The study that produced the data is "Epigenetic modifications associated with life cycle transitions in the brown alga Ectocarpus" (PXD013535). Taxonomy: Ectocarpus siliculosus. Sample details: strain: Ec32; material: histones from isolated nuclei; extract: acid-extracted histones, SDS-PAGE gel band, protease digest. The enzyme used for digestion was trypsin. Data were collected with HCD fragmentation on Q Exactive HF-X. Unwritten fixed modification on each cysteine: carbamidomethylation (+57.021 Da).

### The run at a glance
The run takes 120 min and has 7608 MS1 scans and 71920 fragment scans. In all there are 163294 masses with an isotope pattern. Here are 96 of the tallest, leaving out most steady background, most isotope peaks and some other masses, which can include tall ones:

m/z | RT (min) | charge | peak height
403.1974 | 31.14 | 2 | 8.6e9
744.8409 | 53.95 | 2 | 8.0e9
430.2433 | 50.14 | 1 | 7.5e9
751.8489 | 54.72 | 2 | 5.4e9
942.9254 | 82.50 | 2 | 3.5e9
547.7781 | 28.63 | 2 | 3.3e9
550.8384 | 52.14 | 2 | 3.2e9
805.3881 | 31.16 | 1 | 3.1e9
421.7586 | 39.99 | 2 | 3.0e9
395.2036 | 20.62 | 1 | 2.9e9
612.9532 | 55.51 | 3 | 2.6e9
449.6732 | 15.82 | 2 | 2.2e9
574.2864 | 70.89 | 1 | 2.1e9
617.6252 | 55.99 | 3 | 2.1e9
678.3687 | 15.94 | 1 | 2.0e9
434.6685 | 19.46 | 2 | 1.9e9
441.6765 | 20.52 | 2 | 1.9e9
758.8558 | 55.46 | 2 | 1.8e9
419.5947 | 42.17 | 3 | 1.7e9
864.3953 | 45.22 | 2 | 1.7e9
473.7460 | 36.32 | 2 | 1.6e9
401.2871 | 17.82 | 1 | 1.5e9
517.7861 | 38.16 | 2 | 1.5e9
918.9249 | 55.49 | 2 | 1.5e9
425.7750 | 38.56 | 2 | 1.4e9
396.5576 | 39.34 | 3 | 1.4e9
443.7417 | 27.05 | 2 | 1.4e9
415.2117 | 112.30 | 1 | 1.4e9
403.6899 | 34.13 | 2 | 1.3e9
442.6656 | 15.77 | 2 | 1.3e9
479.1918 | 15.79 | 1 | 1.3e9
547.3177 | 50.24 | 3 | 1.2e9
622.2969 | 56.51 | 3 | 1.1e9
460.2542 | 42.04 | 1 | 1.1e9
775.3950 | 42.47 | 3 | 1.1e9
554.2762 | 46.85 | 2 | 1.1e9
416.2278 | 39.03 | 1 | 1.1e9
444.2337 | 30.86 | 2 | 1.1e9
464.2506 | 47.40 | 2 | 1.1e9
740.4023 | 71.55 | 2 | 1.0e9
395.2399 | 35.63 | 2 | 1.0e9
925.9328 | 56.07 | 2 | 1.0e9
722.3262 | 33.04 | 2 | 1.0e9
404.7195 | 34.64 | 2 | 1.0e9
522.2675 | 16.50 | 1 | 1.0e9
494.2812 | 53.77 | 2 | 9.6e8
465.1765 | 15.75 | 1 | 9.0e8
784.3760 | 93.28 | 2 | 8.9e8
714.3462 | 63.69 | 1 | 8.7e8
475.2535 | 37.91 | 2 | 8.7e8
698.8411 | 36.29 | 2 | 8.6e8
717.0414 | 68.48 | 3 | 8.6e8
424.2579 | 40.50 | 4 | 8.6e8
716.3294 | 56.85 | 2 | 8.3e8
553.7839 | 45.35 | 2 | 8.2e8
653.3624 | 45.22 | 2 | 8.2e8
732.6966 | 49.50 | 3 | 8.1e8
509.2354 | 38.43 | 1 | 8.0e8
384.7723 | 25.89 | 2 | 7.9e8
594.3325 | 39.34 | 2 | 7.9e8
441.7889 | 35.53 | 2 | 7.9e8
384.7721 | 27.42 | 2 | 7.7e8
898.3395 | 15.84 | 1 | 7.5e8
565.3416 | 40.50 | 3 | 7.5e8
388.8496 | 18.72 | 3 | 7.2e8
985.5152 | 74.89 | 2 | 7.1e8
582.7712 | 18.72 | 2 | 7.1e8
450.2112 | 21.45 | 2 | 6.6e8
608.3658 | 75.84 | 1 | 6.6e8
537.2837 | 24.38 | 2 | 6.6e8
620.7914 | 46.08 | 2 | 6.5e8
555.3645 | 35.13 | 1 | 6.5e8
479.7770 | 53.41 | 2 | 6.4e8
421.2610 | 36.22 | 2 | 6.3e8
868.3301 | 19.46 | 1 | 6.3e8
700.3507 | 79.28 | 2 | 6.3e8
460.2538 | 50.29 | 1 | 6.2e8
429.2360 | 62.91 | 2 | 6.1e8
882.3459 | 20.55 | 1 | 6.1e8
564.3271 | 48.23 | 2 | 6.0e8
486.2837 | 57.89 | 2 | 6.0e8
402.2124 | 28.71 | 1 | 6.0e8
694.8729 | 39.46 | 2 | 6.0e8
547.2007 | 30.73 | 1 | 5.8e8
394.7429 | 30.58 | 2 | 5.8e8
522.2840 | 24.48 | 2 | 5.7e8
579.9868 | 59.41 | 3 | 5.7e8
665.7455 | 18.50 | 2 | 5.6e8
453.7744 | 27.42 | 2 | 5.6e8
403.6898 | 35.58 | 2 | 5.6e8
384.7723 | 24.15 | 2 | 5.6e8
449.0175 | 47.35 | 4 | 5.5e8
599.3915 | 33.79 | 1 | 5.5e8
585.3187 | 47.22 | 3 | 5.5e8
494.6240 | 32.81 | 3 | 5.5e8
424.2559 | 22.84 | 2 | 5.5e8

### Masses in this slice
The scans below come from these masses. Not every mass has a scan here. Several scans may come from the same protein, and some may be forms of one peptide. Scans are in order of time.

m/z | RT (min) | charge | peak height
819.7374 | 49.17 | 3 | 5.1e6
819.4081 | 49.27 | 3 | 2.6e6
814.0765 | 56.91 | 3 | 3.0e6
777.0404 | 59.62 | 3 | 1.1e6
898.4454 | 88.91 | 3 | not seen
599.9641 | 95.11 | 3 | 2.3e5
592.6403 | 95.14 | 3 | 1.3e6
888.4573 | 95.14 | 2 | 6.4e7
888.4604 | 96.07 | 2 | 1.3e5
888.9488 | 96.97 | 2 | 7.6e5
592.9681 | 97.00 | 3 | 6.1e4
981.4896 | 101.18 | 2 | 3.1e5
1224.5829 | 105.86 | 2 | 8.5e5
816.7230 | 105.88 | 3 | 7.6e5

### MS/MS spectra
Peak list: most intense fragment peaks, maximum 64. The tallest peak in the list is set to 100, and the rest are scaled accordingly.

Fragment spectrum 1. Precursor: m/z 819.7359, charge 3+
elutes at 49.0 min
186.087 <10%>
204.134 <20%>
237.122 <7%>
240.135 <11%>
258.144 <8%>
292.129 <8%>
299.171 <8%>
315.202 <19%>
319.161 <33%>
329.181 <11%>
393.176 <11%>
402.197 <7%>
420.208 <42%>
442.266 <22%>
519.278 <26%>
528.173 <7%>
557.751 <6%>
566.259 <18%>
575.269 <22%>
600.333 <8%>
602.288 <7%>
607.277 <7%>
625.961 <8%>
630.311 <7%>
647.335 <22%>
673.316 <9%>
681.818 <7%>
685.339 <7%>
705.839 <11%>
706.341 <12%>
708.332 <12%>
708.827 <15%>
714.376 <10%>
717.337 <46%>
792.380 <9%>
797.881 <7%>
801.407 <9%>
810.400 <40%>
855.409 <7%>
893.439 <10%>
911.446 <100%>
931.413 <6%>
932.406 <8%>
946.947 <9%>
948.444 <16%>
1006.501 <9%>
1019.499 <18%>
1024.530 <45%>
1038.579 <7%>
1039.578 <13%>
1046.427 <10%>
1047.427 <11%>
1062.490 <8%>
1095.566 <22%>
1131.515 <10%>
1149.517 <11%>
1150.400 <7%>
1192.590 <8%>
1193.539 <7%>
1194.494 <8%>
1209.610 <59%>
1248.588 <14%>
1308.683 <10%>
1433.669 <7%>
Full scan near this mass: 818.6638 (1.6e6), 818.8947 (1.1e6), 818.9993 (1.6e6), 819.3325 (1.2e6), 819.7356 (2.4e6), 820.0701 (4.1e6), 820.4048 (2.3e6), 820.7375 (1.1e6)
Hits:
  KEALGTNSM(+15.99)NSVNAITYQVTN(+0.98)GK | near certain, 99%
Peak labels:
186.087 → NA internal
204.134 → y(2)
240.135 → b(2)-H2O
258.144 → b(2)
292.129 → YQ internal
299.171 → NAI internal
319.161 → y(3)
329.181 → b(3)
393.176 → TYQ internal
402.197 → y(4)-H2O
420.208 → y(4)
442.266 → b(4)
519.278 → y(5)
566.259 → b(11)-H2O 2+
575.269 → b(11) 2+
600.333 → b(6)
630.311 → y(6)-NH3
647.335 → y(6)
681.818 → b(13) 2+
708.332 → b(14)-H2O 2+
708.827 → b(14)-NH3 2+
714.376 → b(7)
717.337 → b(14) 2+
792.380 → y(7)-H2O
801.407 → b(8)
810.400 → y(7)
893.439 → y(8)-H2O
911.446 → y(8)
931.413 → b(9)-NH3
948.444 → b(9)
1019.499 → b(19) 2+
1024.530 → y(9)
1062.490 → b(10)
1095.566 → y(10)
1131.515 → b(11)-H2O
1149.517 → b(11)
1192.590 → y(11)-NH3
1209.610 → y(11)
1248.588 → b(12)
1308.683 → y(12)
1433.669 → b(14)

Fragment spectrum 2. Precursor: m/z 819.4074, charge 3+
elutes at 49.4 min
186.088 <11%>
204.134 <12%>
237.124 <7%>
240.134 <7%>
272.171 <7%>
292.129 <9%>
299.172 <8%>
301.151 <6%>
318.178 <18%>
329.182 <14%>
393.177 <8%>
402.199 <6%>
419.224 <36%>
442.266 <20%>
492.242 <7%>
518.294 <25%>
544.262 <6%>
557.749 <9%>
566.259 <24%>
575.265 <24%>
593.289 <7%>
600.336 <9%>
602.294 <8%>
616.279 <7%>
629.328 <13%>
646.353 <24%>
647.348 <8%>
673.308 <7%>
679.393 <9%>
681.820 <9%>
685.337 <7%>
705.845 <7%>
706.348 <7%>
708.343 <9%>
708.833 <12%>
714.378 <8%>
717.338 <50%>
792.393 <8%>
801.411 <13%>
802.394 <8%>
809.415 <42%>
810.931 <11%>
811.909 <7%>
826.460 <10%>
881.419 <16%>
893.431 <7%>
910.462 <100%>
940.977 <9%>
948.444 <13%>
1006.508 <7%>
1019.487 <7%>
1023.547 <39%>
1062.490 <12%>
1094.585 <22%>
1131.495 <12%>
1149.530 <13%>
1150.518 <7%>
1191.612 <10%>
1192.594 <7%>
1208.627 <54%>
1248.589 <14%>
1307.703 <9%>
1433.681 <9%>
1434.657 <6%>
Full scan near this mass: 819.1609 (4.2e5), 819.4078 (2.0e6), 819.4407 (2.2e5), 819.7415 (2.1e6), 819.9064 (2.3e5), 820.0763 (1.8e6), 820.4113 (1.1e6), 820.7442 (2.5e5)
Relative to scan 1, the neutral mass is about 0.99 Da lighter. The peaks in common include that scan's b(10), b(11), b(11) 2+, b(12), b(13) 2+, b(14), b(14) 2+ and y(2). Moved by the same mass: that scan's y(3) to 318.178, y(4) to 419.224, y(5) to 518.294, y(6) to 646.353, y(7) to 809.415.
Hits:
  KEALGTNSM(+15.99)NSVNAITYQVTNGK | near certain, 99%
Peak labels:
186.088 → NA internal
204.134 → y(2)
240.134 → b(2)-H2O
292.129 → YQ internal
299.172 → NAI internal
301.151 → y(3)-NH3
318.178 → y(3)
329.182 → b(3)
393.177 → TYQ internal
402.199 → y(4)-NH3
419.224 → y(4)
442.266 → b(4)
518.294 → y(5)
566.259 → b(11)-H2O 2+
575.265 → b(11) 2+
600.336 → b(6)
616.279 → b(12)-NH3 2+
629.328 → y(6)-NH3
646.353 → y(6)
673.308 → b(13)-NH3 2+
681.820 → b(13) 2+
714.378 → b(7)
717.338 → b(14) 2+
792.393 → y(7)-NH3
801.411 → b(8)
809.415 → y(7)
893.431 → y(8)-NH3
910.462 → y(8)
948.444 → b(9)
1023.547 → y(9)
1062.490 → b(10)
1094.585 → y(10)
1149.530 → b(11)
1191.612 → y(11)-NH3
1208.627 → y(11)
1248.589 → b(12)
1307.703 → y(12)
1433.681 → b(14)

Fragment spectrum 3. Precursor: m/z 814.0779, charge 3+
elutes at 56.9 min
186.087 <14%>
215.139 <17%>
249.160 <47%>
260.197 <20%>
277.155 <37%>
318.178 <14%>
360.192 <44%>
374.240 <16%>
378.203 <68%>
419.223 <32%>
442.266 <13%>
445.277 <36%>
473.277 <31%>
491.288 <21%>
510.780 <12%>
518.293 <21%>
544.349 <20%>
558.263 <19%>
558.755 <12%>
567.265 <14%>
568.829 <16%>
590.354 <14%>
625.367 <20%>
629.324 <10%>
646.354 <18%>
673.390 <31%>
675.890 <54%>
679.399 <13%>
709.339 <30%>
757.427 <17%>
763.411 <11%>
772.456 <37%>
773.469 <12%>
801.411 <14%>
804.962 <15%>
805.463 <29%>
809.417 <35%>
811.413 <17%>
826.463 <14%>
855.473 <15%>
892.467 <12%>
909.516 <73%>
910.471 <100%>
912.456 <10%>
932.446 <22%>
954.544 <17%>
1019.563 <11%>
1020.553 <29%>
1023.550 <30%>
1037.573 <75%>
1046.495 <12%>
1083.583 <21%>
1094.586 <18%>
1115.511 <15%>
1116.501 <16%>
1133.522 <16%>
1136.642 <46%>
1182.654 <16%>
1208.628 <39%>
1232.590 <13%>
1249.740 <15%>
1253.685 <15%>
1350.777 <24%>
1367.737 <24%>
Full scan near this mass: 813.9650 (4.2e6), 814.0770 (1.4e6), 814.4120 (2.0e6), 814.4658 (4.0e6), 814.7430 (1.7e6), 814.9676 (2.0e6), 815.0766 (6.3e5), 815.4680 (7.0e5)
Against scan 2, this peptide measures about 15.99 Da lighter. Recurring here: scan 2's y(4), y(5), y(6), y(7), y(8), y(9), y(10) and y(11). Moved by the same mass, divided by the ion's charge: scan 2's b(9) to 932.446, b(10) to 1046.495, b(11) to 1133.522, b(11) 2+ to 567.265, b(12) to 1232.590.
Hits:
  KEALGTNSMNSVNAITYQVTNGK | near certain, 99%
Peak labels:
318.178 → y(3)
360.192 → ITY-H2O internal
378.203 → ITY internal
419.223 → y(4)
442.266 → b(4)
518.293 → y(5)
558.263 → b(11)-H2O 2+
558.755 → b(11)-NH3 2+
567.265 → b(11) 2+
629.324 → y(6)-NH3
646.354 → y(6)
709.339 → b(14) 2+
801.411 → b(8)
809.417 → y(7)
811.413 → y(15)-H2O 2+
892.467 → y(8)-H2O
910.471 → y(8)
932.446 → b(9)
1023.550 → y(9)
1046.495 → b(10)
1094.586 → y(10)
1115.511 → b(11)-H2O
1116.501 → b(11)-NH3
1133.522 → b(11)
1208.628 → y(11)
1232.590 → b(12)

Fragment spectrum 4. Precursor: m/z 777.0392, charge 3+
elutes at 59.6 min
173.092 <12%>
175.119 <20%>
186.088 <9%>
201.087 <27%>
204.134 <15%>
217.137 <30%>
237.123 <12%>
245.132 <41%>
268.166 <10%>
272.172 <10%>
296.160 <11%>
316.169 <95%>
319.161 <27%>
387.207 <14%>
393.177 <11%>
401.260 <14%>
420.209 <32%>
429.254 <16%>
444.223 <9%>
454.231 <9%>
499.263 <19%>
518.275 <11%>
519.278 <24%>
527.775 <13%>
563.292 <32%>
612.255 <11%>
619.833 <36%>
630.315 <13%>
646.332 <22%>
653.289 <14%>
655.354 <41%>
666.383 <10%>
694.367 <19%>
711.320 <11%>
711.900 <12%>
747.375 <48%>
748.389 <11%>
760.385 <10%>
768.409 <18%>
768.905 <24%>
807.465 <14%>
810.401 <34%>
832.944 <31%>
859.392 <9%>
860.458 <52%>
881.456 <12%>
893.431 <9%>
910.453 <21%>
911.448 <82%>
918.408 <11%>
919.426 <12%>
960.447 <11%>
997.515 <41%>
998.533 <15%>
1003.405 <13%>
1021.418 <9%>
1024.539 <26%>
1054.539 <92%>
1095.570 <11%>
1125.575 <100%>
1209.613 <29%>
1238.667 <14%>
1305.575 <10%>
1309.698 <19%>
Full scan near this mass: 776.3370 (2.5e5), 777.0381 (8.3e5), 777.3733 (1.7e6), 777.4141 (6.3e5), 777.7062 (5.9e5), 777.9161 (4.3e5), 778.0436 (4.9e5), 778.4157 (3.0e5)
Relative to scan 1, the neutral mass is about 128.09 Da lighter. Recurring here: scan 1's y(3), y(4), y(5), y(7), y(8), y(9), y(10) and y(11). Moved by the same mass: scan 1's b(3) to 201.087 (b(2) here), b(11) to 1021.418 (b(10) here), b(14) to 1305.575 (b(13) here).
Hits:
  EALGTNSM(+15.99)NSVNAITYQVTN(+0.98)GK | near certain, 99%
Peak labels:
173.092 → a(2)
201.087 → b(2)
204.134 → y(2)
296.160 → b(3)-H2O
319.161 → y(3)
393.177 → TYQ internal
420.209 → y(4)
454.231 → b(5)-H2O
519.278 → y(5)
630.315 → y(6)-NH3
646.332 → y(12)-NH3 2+
810.401 → y(7)
893.431 → y(8)-H2O
911.448 → y(8)
1021.418 → b(10)
1024.539 → y(9)
1095.570 → y(10)
1209.613 → y(11)
1305.575 → b(13)

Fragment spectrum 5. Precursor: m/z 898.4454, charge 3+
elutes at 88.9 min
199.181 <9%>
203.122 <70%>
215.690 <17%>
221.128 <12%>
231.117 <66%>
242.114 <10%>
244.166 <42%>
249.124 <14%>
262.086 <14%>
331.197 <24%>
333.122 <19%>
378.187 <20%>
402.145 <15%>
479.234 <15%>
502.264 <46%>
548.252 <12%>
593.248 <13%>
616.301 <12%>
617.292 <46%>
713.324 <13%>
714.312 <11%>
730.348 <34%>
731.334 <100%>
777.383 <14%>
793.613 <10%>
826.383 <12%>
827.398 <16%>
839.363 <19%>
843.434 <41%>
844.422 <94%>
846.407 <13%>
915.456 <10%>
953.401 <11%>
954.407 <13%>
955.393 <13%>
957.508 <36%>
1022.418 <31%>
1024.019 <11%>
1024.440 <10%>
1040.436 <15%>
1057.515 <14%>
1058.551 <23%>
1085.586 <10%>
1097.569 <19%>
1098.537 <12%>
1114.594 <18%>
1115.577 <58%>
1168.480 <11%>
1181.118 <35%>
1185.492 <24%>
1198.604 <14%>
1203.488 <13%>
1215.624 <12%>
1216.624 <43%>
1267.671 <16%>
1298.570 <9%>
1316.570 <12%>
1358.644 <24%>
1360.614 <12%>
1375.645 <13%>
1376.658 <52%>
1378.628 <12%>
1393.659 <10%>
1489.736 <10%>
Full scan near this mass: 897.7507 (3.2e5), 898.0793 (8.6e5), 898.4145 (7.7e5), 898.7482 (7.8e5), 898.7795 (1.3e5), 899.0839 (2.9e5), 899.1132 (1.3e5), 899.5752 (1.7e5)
Hits:
  NAM(+15.99)PAFGGRLSEPDIEDVANFVLSK | toss-up, 60%
Peak labels:
333.122 → b(3)
730.348 → b(14) 2+
957.508 → y(17)-H2O 2+
1181.118 → y(22) 2+

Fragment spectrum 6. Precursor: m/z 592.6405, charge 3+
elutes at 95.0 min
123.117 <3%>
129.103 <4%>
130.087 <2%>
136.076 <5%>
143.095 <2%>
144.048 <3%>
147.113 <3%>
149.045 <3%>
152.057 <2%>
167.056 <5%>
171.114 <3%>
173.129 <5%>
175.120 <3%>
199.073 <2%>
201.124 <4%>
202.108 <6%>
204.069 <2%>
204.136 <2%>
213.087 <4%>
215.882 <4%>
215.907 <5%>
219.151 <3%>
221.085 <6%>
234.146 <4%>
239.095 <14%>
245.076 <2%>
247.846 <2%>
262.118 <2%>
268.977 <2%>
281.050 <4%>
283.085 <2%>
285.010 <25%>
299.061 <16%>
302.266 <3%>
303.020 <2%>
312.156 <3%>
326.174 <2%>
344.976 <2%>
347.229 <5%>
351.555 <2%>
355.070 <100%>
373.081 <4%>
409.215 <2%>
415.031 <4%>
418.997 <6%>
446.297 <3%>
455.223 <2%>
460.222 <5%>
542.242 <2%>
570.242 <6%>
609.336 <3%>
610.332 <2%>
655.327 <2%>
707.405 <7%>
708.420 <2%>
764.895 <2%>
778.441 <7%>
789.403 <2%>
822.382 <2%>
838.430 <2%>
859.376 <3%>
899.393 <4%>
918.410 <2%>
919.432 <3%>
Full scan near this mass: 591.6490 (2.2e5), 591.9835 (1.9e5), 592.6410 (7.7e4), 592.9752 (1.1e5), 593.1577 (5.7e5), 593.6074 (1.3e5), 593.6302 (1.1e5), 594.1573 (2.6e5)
Hits:
  LSEPDIEDVANFVLSK | near certain, 99%
Peak labels:
129.103 → y(1)-H2O
130.087 → y(1)-NH3
147.113 → y(1)
173.129 → a(2)
201.124 → b(2)
234.146 → y(2)
312.156 → b(3)-H2O
347.229 → y(3)
409.215 → b(4)-H2O
446.297 → y(4)
542.242 → b(5)
609.336 → y(11)-NH3 2+
655.327 → b(6)
707.405 → y(6)
778.441 → y(7)
899.393 → b(8)

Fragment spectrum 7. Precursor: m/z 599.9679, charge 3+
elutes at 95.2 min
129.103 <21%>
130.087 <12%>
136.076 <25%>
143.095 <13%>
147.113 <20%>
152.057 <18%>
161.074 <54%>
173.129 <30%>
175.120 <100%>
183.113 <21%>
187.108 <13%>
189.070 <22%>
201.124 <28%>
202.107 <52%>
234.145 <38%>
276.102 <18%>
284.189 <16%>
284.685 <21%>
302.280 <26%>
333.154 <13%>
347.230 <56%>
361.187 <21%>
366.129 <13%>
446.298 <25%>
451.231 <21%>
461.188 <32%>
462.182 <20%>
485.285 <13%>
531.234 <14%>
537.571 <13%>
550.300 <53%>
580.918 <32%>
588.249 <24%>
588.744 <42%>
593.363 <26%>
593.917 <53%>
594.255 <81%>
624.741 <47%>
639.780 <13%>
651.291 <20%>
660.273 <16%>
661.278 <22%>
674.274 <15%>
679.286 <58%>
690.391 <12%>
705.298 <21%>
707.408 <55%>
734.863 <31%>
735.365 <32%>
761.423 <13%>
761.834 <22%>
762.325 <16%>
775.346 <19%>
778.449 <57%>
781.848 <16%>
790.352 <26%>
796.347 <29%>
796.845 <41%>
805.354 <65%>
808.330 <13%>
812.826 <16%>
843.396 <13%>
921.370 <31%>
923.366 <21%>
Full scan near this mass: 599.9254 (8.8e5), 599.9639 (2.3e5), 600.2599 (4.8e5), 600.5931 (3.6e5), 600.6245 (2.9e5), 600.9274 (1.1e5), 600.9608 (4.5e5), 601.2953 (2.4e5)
Compared with scan 6, the neutral mass is about 21.98 Da heavier. The peaks in common include scan 6's b(2), y(1), y(2), y(3), y(4), y(6) and y(7).
Hits:
  LSEPDIEDVANFVLSK + a sodium ion in place of a proton (+21.982 Da) (site open) | very likely, 90%
Peak labels:
129.103 → y(1)-H2O
130.087 → y(1)-NH3
147.113 → y(1)
173.129 → a(2)
183.113 → b(2)-H2O
201.124 → b(2)
234.145 → y(2)
333.154 → ANF internal
347.230 → y(3)
361.187 → NFV internal
446.298 → y(4)
593.363 → y(5)
707.408 → y(6)
734.863 → y(13) 2+
735.365 → y(13) 2+ iso1
761.423 → y(7)-NH3
778.449 → y(7)

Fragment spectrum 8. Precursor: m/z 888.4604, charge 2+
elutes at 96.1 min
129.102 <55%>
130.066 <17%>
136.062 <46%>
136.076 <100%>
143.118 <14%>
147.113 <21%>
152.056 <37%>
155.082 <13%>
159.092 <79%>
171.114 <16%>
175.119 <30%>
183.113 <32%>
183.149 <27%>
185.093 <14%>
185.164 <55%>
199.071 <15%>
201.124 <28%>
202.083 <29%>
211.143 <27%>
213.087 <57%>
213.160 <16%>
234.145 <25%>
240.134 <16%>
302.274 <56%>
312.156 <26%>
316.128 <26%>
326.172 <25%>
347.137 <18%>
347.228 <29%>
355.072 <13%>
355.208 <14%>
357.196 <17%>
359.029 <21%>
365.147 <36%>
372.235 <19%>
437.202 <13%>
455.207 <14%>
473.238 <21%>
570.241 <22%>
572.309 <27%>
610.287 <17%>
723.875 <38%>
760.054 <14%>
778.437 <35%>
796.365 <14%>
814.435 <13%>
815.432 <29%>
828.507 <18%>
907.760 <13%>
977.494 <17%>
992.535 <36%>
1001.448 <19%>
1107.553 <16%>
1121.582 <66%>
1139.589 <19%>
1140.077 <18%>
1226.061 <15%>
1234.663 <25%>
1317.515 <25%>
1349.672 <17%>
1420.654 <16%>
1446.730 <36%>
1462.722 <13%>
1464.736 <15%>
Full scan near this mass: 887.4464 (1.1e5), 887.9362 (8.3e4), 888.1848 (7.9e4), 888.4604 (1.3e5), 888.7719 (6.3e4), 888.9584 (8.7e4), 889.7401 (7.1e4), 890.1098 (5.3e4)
Same neutral mass as scan 6, in a different charge state. Shared peaks include scan 6's b(2), y(1), y(2), y(3) and y(7).
Hits:
  LSEPDIEDVANFVLSK | near certain, 99%
Peak labels:
129.102 → y(1)-H2O
147.113 → y(1)
183.113 → b(2)-H2O
201.124 → b(2)
234.145 → y(2)
312.156 → b(3)-H2O
326.172 → PDI internal
347.228 → y(3)
570.241 → PDIED internal
723.875 → y(13) 2+
778.437 → y(7)
992.535 → y(9)
1121.582 → y(10)
1234.663 → y(11)
1349.672 → y(12)
1446.730 → y(13)

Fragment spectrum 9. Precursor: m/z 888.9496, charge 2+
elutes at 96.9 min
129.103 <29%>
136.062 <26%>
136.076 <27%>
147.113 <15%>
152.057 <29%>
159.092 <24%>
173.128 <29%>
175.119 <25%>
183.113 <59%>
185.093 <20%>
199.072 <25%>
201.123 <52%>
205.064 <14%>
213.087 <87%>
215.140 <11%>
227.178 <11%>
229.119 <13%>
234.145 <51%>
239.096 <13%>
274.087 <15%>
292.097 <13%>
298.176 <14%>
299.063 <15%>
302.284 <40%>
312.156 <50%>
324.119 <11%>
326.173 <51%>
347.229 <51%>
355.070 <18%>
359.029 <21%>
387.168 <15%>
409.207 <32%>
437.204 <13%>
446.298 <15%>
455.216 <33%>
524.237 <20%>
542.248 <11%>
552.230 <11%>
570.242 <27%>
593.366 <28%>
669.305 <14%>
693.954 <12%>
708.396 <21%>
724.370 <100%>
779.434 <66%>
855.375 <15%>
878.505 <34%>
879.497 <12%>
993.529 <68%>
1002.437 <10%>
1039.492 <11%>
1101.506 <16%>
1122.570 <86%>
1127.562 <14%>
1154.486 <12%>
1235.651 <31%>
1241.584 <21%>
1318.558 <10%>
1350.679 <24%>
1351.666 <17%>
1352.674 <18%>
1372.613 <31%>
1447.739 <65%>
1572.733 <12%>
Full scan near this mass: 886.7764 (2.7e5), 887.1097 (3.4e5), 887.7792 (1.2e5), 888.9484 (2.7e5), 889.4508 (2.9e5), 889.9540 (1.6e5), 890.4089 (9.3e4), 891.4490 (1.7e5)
Relative to scan 8, this peptide measures about 0.98 Da heavier. The peaks in common include scan 8's b(2), y(1), y(2) and y(3). Shifted by that mass: that scan's y(7) to 779.434, y(9) to 993.529, y(10) to 1122.570, y(11) to 1235.651, y(12) to 1350.679.
Hits:
  LSEPDIEDVAN(+0.98)FVLSK | near certain, 99%
Peak labels:
129.103 → y(1)-H2O
147.113 → y(1)
173.128 → a(2)
183.113 → b(2)-H2O
185.093 → PD-CO internal
201.123 → b(2)
213.087 → PD internal
229.119 → DI internal
234.145 → y(2)
312.156 → b(3)-H2O
326.173 → PDI internal
347.229 → y(3)
409.207 → b(4)-H2O
446.298 → y(4)
455.216 → EPDI internal
524.237 → b(5)-H2O
542.248 → b(5)
570.242 → PDIED internal
593.366 → y(5)
708.396 → y(6)
724.370 → y(13) 2+
779.434 → y(7)
878.505 → y(8)
993.529 → y(9)
1122.570 → y(10)
1235.651 → y(11)
1350.679 → y(12)
1447.739 → y(13)

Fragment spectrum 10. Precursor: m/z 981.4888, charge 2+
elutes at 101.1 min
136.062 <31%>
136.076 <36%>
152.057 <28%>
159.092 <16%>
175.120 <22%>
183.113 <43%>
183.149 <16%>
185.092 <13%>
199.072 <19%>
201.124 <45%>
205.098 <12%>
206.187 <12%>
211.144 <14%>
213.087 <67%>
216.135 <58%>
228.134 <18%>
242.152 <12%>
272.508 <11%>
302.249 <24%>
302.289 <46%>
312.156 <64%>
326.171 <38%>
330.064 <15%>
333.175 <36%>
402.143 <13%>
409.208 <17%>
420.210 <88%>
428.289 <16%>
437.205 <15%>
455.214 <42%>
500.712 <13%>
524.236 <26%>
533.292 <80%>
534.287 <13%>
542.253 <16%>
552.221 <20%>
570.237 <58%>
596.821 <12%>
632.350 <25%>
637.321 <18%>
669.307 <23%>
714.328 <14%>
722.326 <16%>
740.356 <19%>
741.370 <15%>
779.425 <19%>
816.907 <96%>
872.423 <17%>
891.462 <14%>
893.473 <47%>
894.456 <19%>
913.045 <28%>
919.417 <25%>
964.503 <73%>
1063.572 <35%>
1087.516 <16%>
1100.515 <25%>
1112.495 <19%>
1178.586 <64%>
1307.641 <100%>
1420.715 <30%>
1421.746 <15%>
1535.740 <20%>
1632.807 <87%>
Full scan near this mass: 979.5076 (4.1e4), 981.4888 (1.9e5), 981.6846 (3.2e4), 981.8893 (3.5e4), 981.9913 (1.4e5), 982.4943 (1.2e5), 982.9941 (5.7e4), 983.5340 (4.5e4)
Relative to scan 8, the neutral mass is about 186.06 Da heavier. Recurring here: that scan's b(2). Shifted by that mass: scan 8's y(1) to 333.175 (y(3) here), y(2) to 420.210 (y(4) here), y(3) to 533.292 (y(5) here), y(7) to 964.503 (y(9) here), y(9) to 1178.586 (y(11) here).
Hits:
  LSEPDIEDVANFVLSKAD | near certain, 99%
Peak labels:
183.113 → b(2)-H2O
185.092 → PD-CO internal
201.124 → b(2)
213.087 → PD internal
216.135 → SK internal
312.156 → b(3)-H2O
326.171 → PDI internal
333.175 → y(3)
409.208 → b(4)-H2O
420.210 → y(4)
455.214 → EPDI internal
524.236 → b(5)-H2O
533.292 → y(5)
542.253 → b(5)
570.237 → PDIED internal
632.350 → y(6)
637.321 → b(6)-H2O
669.307 → PDIEDV internal
779.425 → y(7)
816.907 → y(15) 2+
872.423 → y(16)-H2O 2+
893.473 → y(8)
964.503 → y(9)
1063.572 → y(10)
1178.586 → y(11)
1307.641 → y(12)
1420.715 → y(13)
1535.740 → y(14)
1632.807 → y(15)

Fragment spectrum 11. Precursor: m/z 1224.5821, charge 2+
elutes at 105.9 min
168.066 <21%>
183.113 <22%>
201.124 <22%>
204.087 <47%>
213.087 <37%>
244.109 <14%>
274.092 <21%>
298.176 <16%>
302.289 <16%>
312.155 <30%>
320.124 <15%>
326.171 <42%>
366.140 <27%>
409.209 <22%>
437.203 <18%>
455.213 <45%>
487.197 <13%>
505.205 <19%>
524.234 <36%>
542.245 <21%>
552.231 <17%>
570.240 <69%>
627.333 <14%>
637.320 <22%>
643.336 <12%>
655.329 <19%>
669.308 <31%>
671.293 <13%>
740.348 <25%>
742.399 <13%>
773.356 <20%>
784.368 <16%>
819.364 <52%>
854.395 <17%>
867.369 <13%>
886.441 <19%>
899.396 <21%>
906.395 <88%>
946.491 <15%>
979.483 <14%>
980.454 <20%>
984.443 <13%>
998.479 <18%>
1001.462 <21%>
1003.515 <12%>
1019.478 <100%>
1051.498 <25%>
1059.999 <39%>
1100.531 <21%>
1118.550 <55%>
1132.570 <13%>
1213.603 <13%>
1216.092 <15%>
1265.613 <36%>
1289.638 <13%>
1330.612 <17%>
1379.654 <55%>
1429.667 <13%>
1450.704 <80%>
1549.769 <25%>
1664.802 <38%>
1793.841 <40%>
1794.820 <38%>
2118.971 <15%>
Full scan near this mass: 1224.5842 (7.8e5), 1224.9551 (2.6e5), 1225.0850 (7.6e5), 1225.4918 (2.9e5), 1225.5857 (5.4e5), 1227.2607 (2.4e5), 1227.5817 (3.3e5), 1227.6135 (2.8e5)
Relative to scan 10, this peptide measures about 486.19 Da heavier. The peaks in common include that scan's b(2) and b(5). Shifted by that mass: scan 10's y(3) to 819.364 (y(7) here), y(4) to 906.395 (y(8) here), y(5) to 1019.478 (y(9) here), y(6) to 1118.550 (y(10) here), y(7) to 1265.613 (y(11) here).
Hits:
  LSEPDIEDVANFVLSKADQGWD | near certain, 99%
Peak labels:
183.113 → b(2)-H2O
201.124 → b(2)
213.087 → PD internal
244.109 → GW internal
312.155 → b(3)-H2O
320.124 → y(2)
326.171 → PDI internal
409.209 → b(4)-H2O
455.213 → EPDI internal
487.197 → y(4)-H2O
505.205 → y(4)
524.234 → b(5)-H2O
542.245 → b(5)
570.240 → PDIED internal
627.333 → a(6)
637.320 → b(6)-H2O
655.329 → b(6)
669.308 → PDIEDV internal
784.368 → b(7)
819.364 → y(7)
899.396 → b(8)
906.395 → y(8)
980.454 → b(9)-H2O
998.479 → b(9)
1001.462 → y(9)-H2O
1019.478 → y(9)
1051.498 → b(10)-H2O
1059.999 → y(19) 2+
1100.531 → y(10)-H2O
1118.550 → y(10)
1216.092 → precursor-NH3 2+
1265.613 → y(11)
1330.612 → b(12)
1379.654 → y(12)
1429.667 → b(13)
1450.704 → y(13)
1549.769 → y(14)
1664.802 → y(15)
1793.841 → y(16)
2118.971 → y(19)

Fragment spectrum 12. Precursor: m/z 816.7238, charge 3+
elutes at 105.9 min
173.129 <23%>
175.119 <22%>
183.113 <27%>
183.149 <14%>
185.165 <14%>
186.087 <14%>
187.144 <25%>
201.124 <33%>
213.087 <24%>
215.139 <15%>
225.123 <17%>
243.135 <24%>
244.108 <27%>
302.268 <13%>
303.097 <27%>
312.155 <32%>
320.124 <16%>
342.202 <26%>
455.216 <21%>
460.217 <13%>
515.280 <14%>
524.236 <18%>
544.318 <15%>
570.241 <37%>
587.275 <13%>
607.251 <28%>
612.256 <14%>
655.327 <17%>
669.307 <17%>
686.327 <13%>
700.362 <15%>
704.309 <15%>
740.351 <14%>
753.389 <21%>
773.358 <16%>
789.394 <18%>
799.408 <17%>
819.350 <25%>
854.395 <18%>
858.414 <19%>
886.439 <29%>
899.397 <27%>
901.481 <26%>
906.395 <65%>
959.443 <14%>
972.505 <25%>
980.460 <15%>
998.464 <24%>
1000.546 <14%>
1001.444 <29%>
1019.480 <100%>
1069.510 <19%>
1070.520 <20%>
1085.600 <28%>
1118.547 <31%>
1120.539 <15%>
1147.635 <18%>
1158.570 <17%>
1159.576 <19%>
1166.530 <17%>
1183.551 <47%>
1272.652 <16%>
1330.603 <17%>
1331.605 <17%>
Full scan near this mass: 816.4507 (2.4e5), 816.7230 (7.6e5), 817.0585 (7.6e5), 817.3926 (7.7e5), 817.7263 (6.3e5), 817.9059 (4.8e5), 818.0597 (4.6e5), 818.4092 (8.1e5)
The same neutral mass as scan 11, at another charge and at about the same time. The peaks in common include scan 11's b(8), b(9), b(12), y(2), y(7), y(8), y(9) and y(10).
Hits:
  LSEPDIEDVANFVLSKADQGWD | near certain, 99%
Peak labels:
173.129 → a(2)
183.113 → b(2)-H2O
201.124 → b(2)
312.155 → b(3)-H2O
320.124 → y(2)
455.216 → EPDI internal
524.236 → b(5)-H2O
570.241 → PDIED internal
655.327 → b(6)
669.307 → PDIEDV internal
819.350 → y(7)
899.397 → b(8)
906.395 → y(8)
980.460 → b(9)-H2O
998.464 → b(9)
1019.480 → y(9)
1069.510 → b(10)
1070.520 → b(10) iso1
1118.547 → y(10)
1166.530 → b(11)-NH3
1183.551 → b(11)
1330.603 → b(12)
1331.605 → b(12) iso1

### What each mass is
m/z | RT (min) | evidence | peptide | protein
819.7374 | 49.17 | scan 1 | KEALGTNSM(+15.99)NSVNAITYQVTN(+0.98)GK | petJ
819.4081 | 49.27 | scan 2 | KEALGTNSM(+15.99)NSVNAITYQVTNGK | petJ
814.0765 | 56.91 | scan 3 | KEALGTNSMNSVNAITYQVTNGK | petJ
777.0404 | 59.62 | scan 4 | EALGTNSM(+15.99)NSVNAITYQVTN(+0.98)GK | petJ
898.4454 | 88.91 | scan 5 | NAM(+15.99)PAFGGRLSEPDIEDVANFVLSK (uncertain) | petJ, if the peptide is right
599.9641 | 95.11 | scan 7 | LSEPDIEDVANFVLSK plus a sodium ion in place of a proton (+21.982 Da), site not determined | petJ
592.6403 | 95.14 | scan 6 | LSEPDIEDVANFVLSK | petJ
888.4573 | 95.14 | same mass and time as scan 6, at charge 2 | LSEPDIEDVANFVLSK | petJ
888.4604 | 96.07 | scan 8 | LSEPDIEDVANFVLSK | petJ
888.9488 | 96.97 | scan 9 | LSEPDIEDVAN(+0.98)FVLSK | petJ
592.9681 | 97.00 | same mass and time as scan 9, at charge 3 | LSEPDIEDVAN(+0.98)FVLSK | petJ
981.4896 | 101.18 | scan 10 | LSEPDIEDVANFVLSKAD | petJ
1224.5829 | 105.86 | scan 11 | LSEPDIEDVANFVLSKADQGWD | petJ
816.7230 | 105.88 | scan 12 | LSEPDIEDVANFVLSKADQGWD | petJ

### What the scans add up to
- Scans 1, 2, 3, 4, 6, 7, 8, 9, 10, 11 and 12: 5 peptides of Cytochrome c6 (petJ, D1J772). These scans cover residues 57-79 and 89-110 of its 110 residues. Scan 5 may belong here too.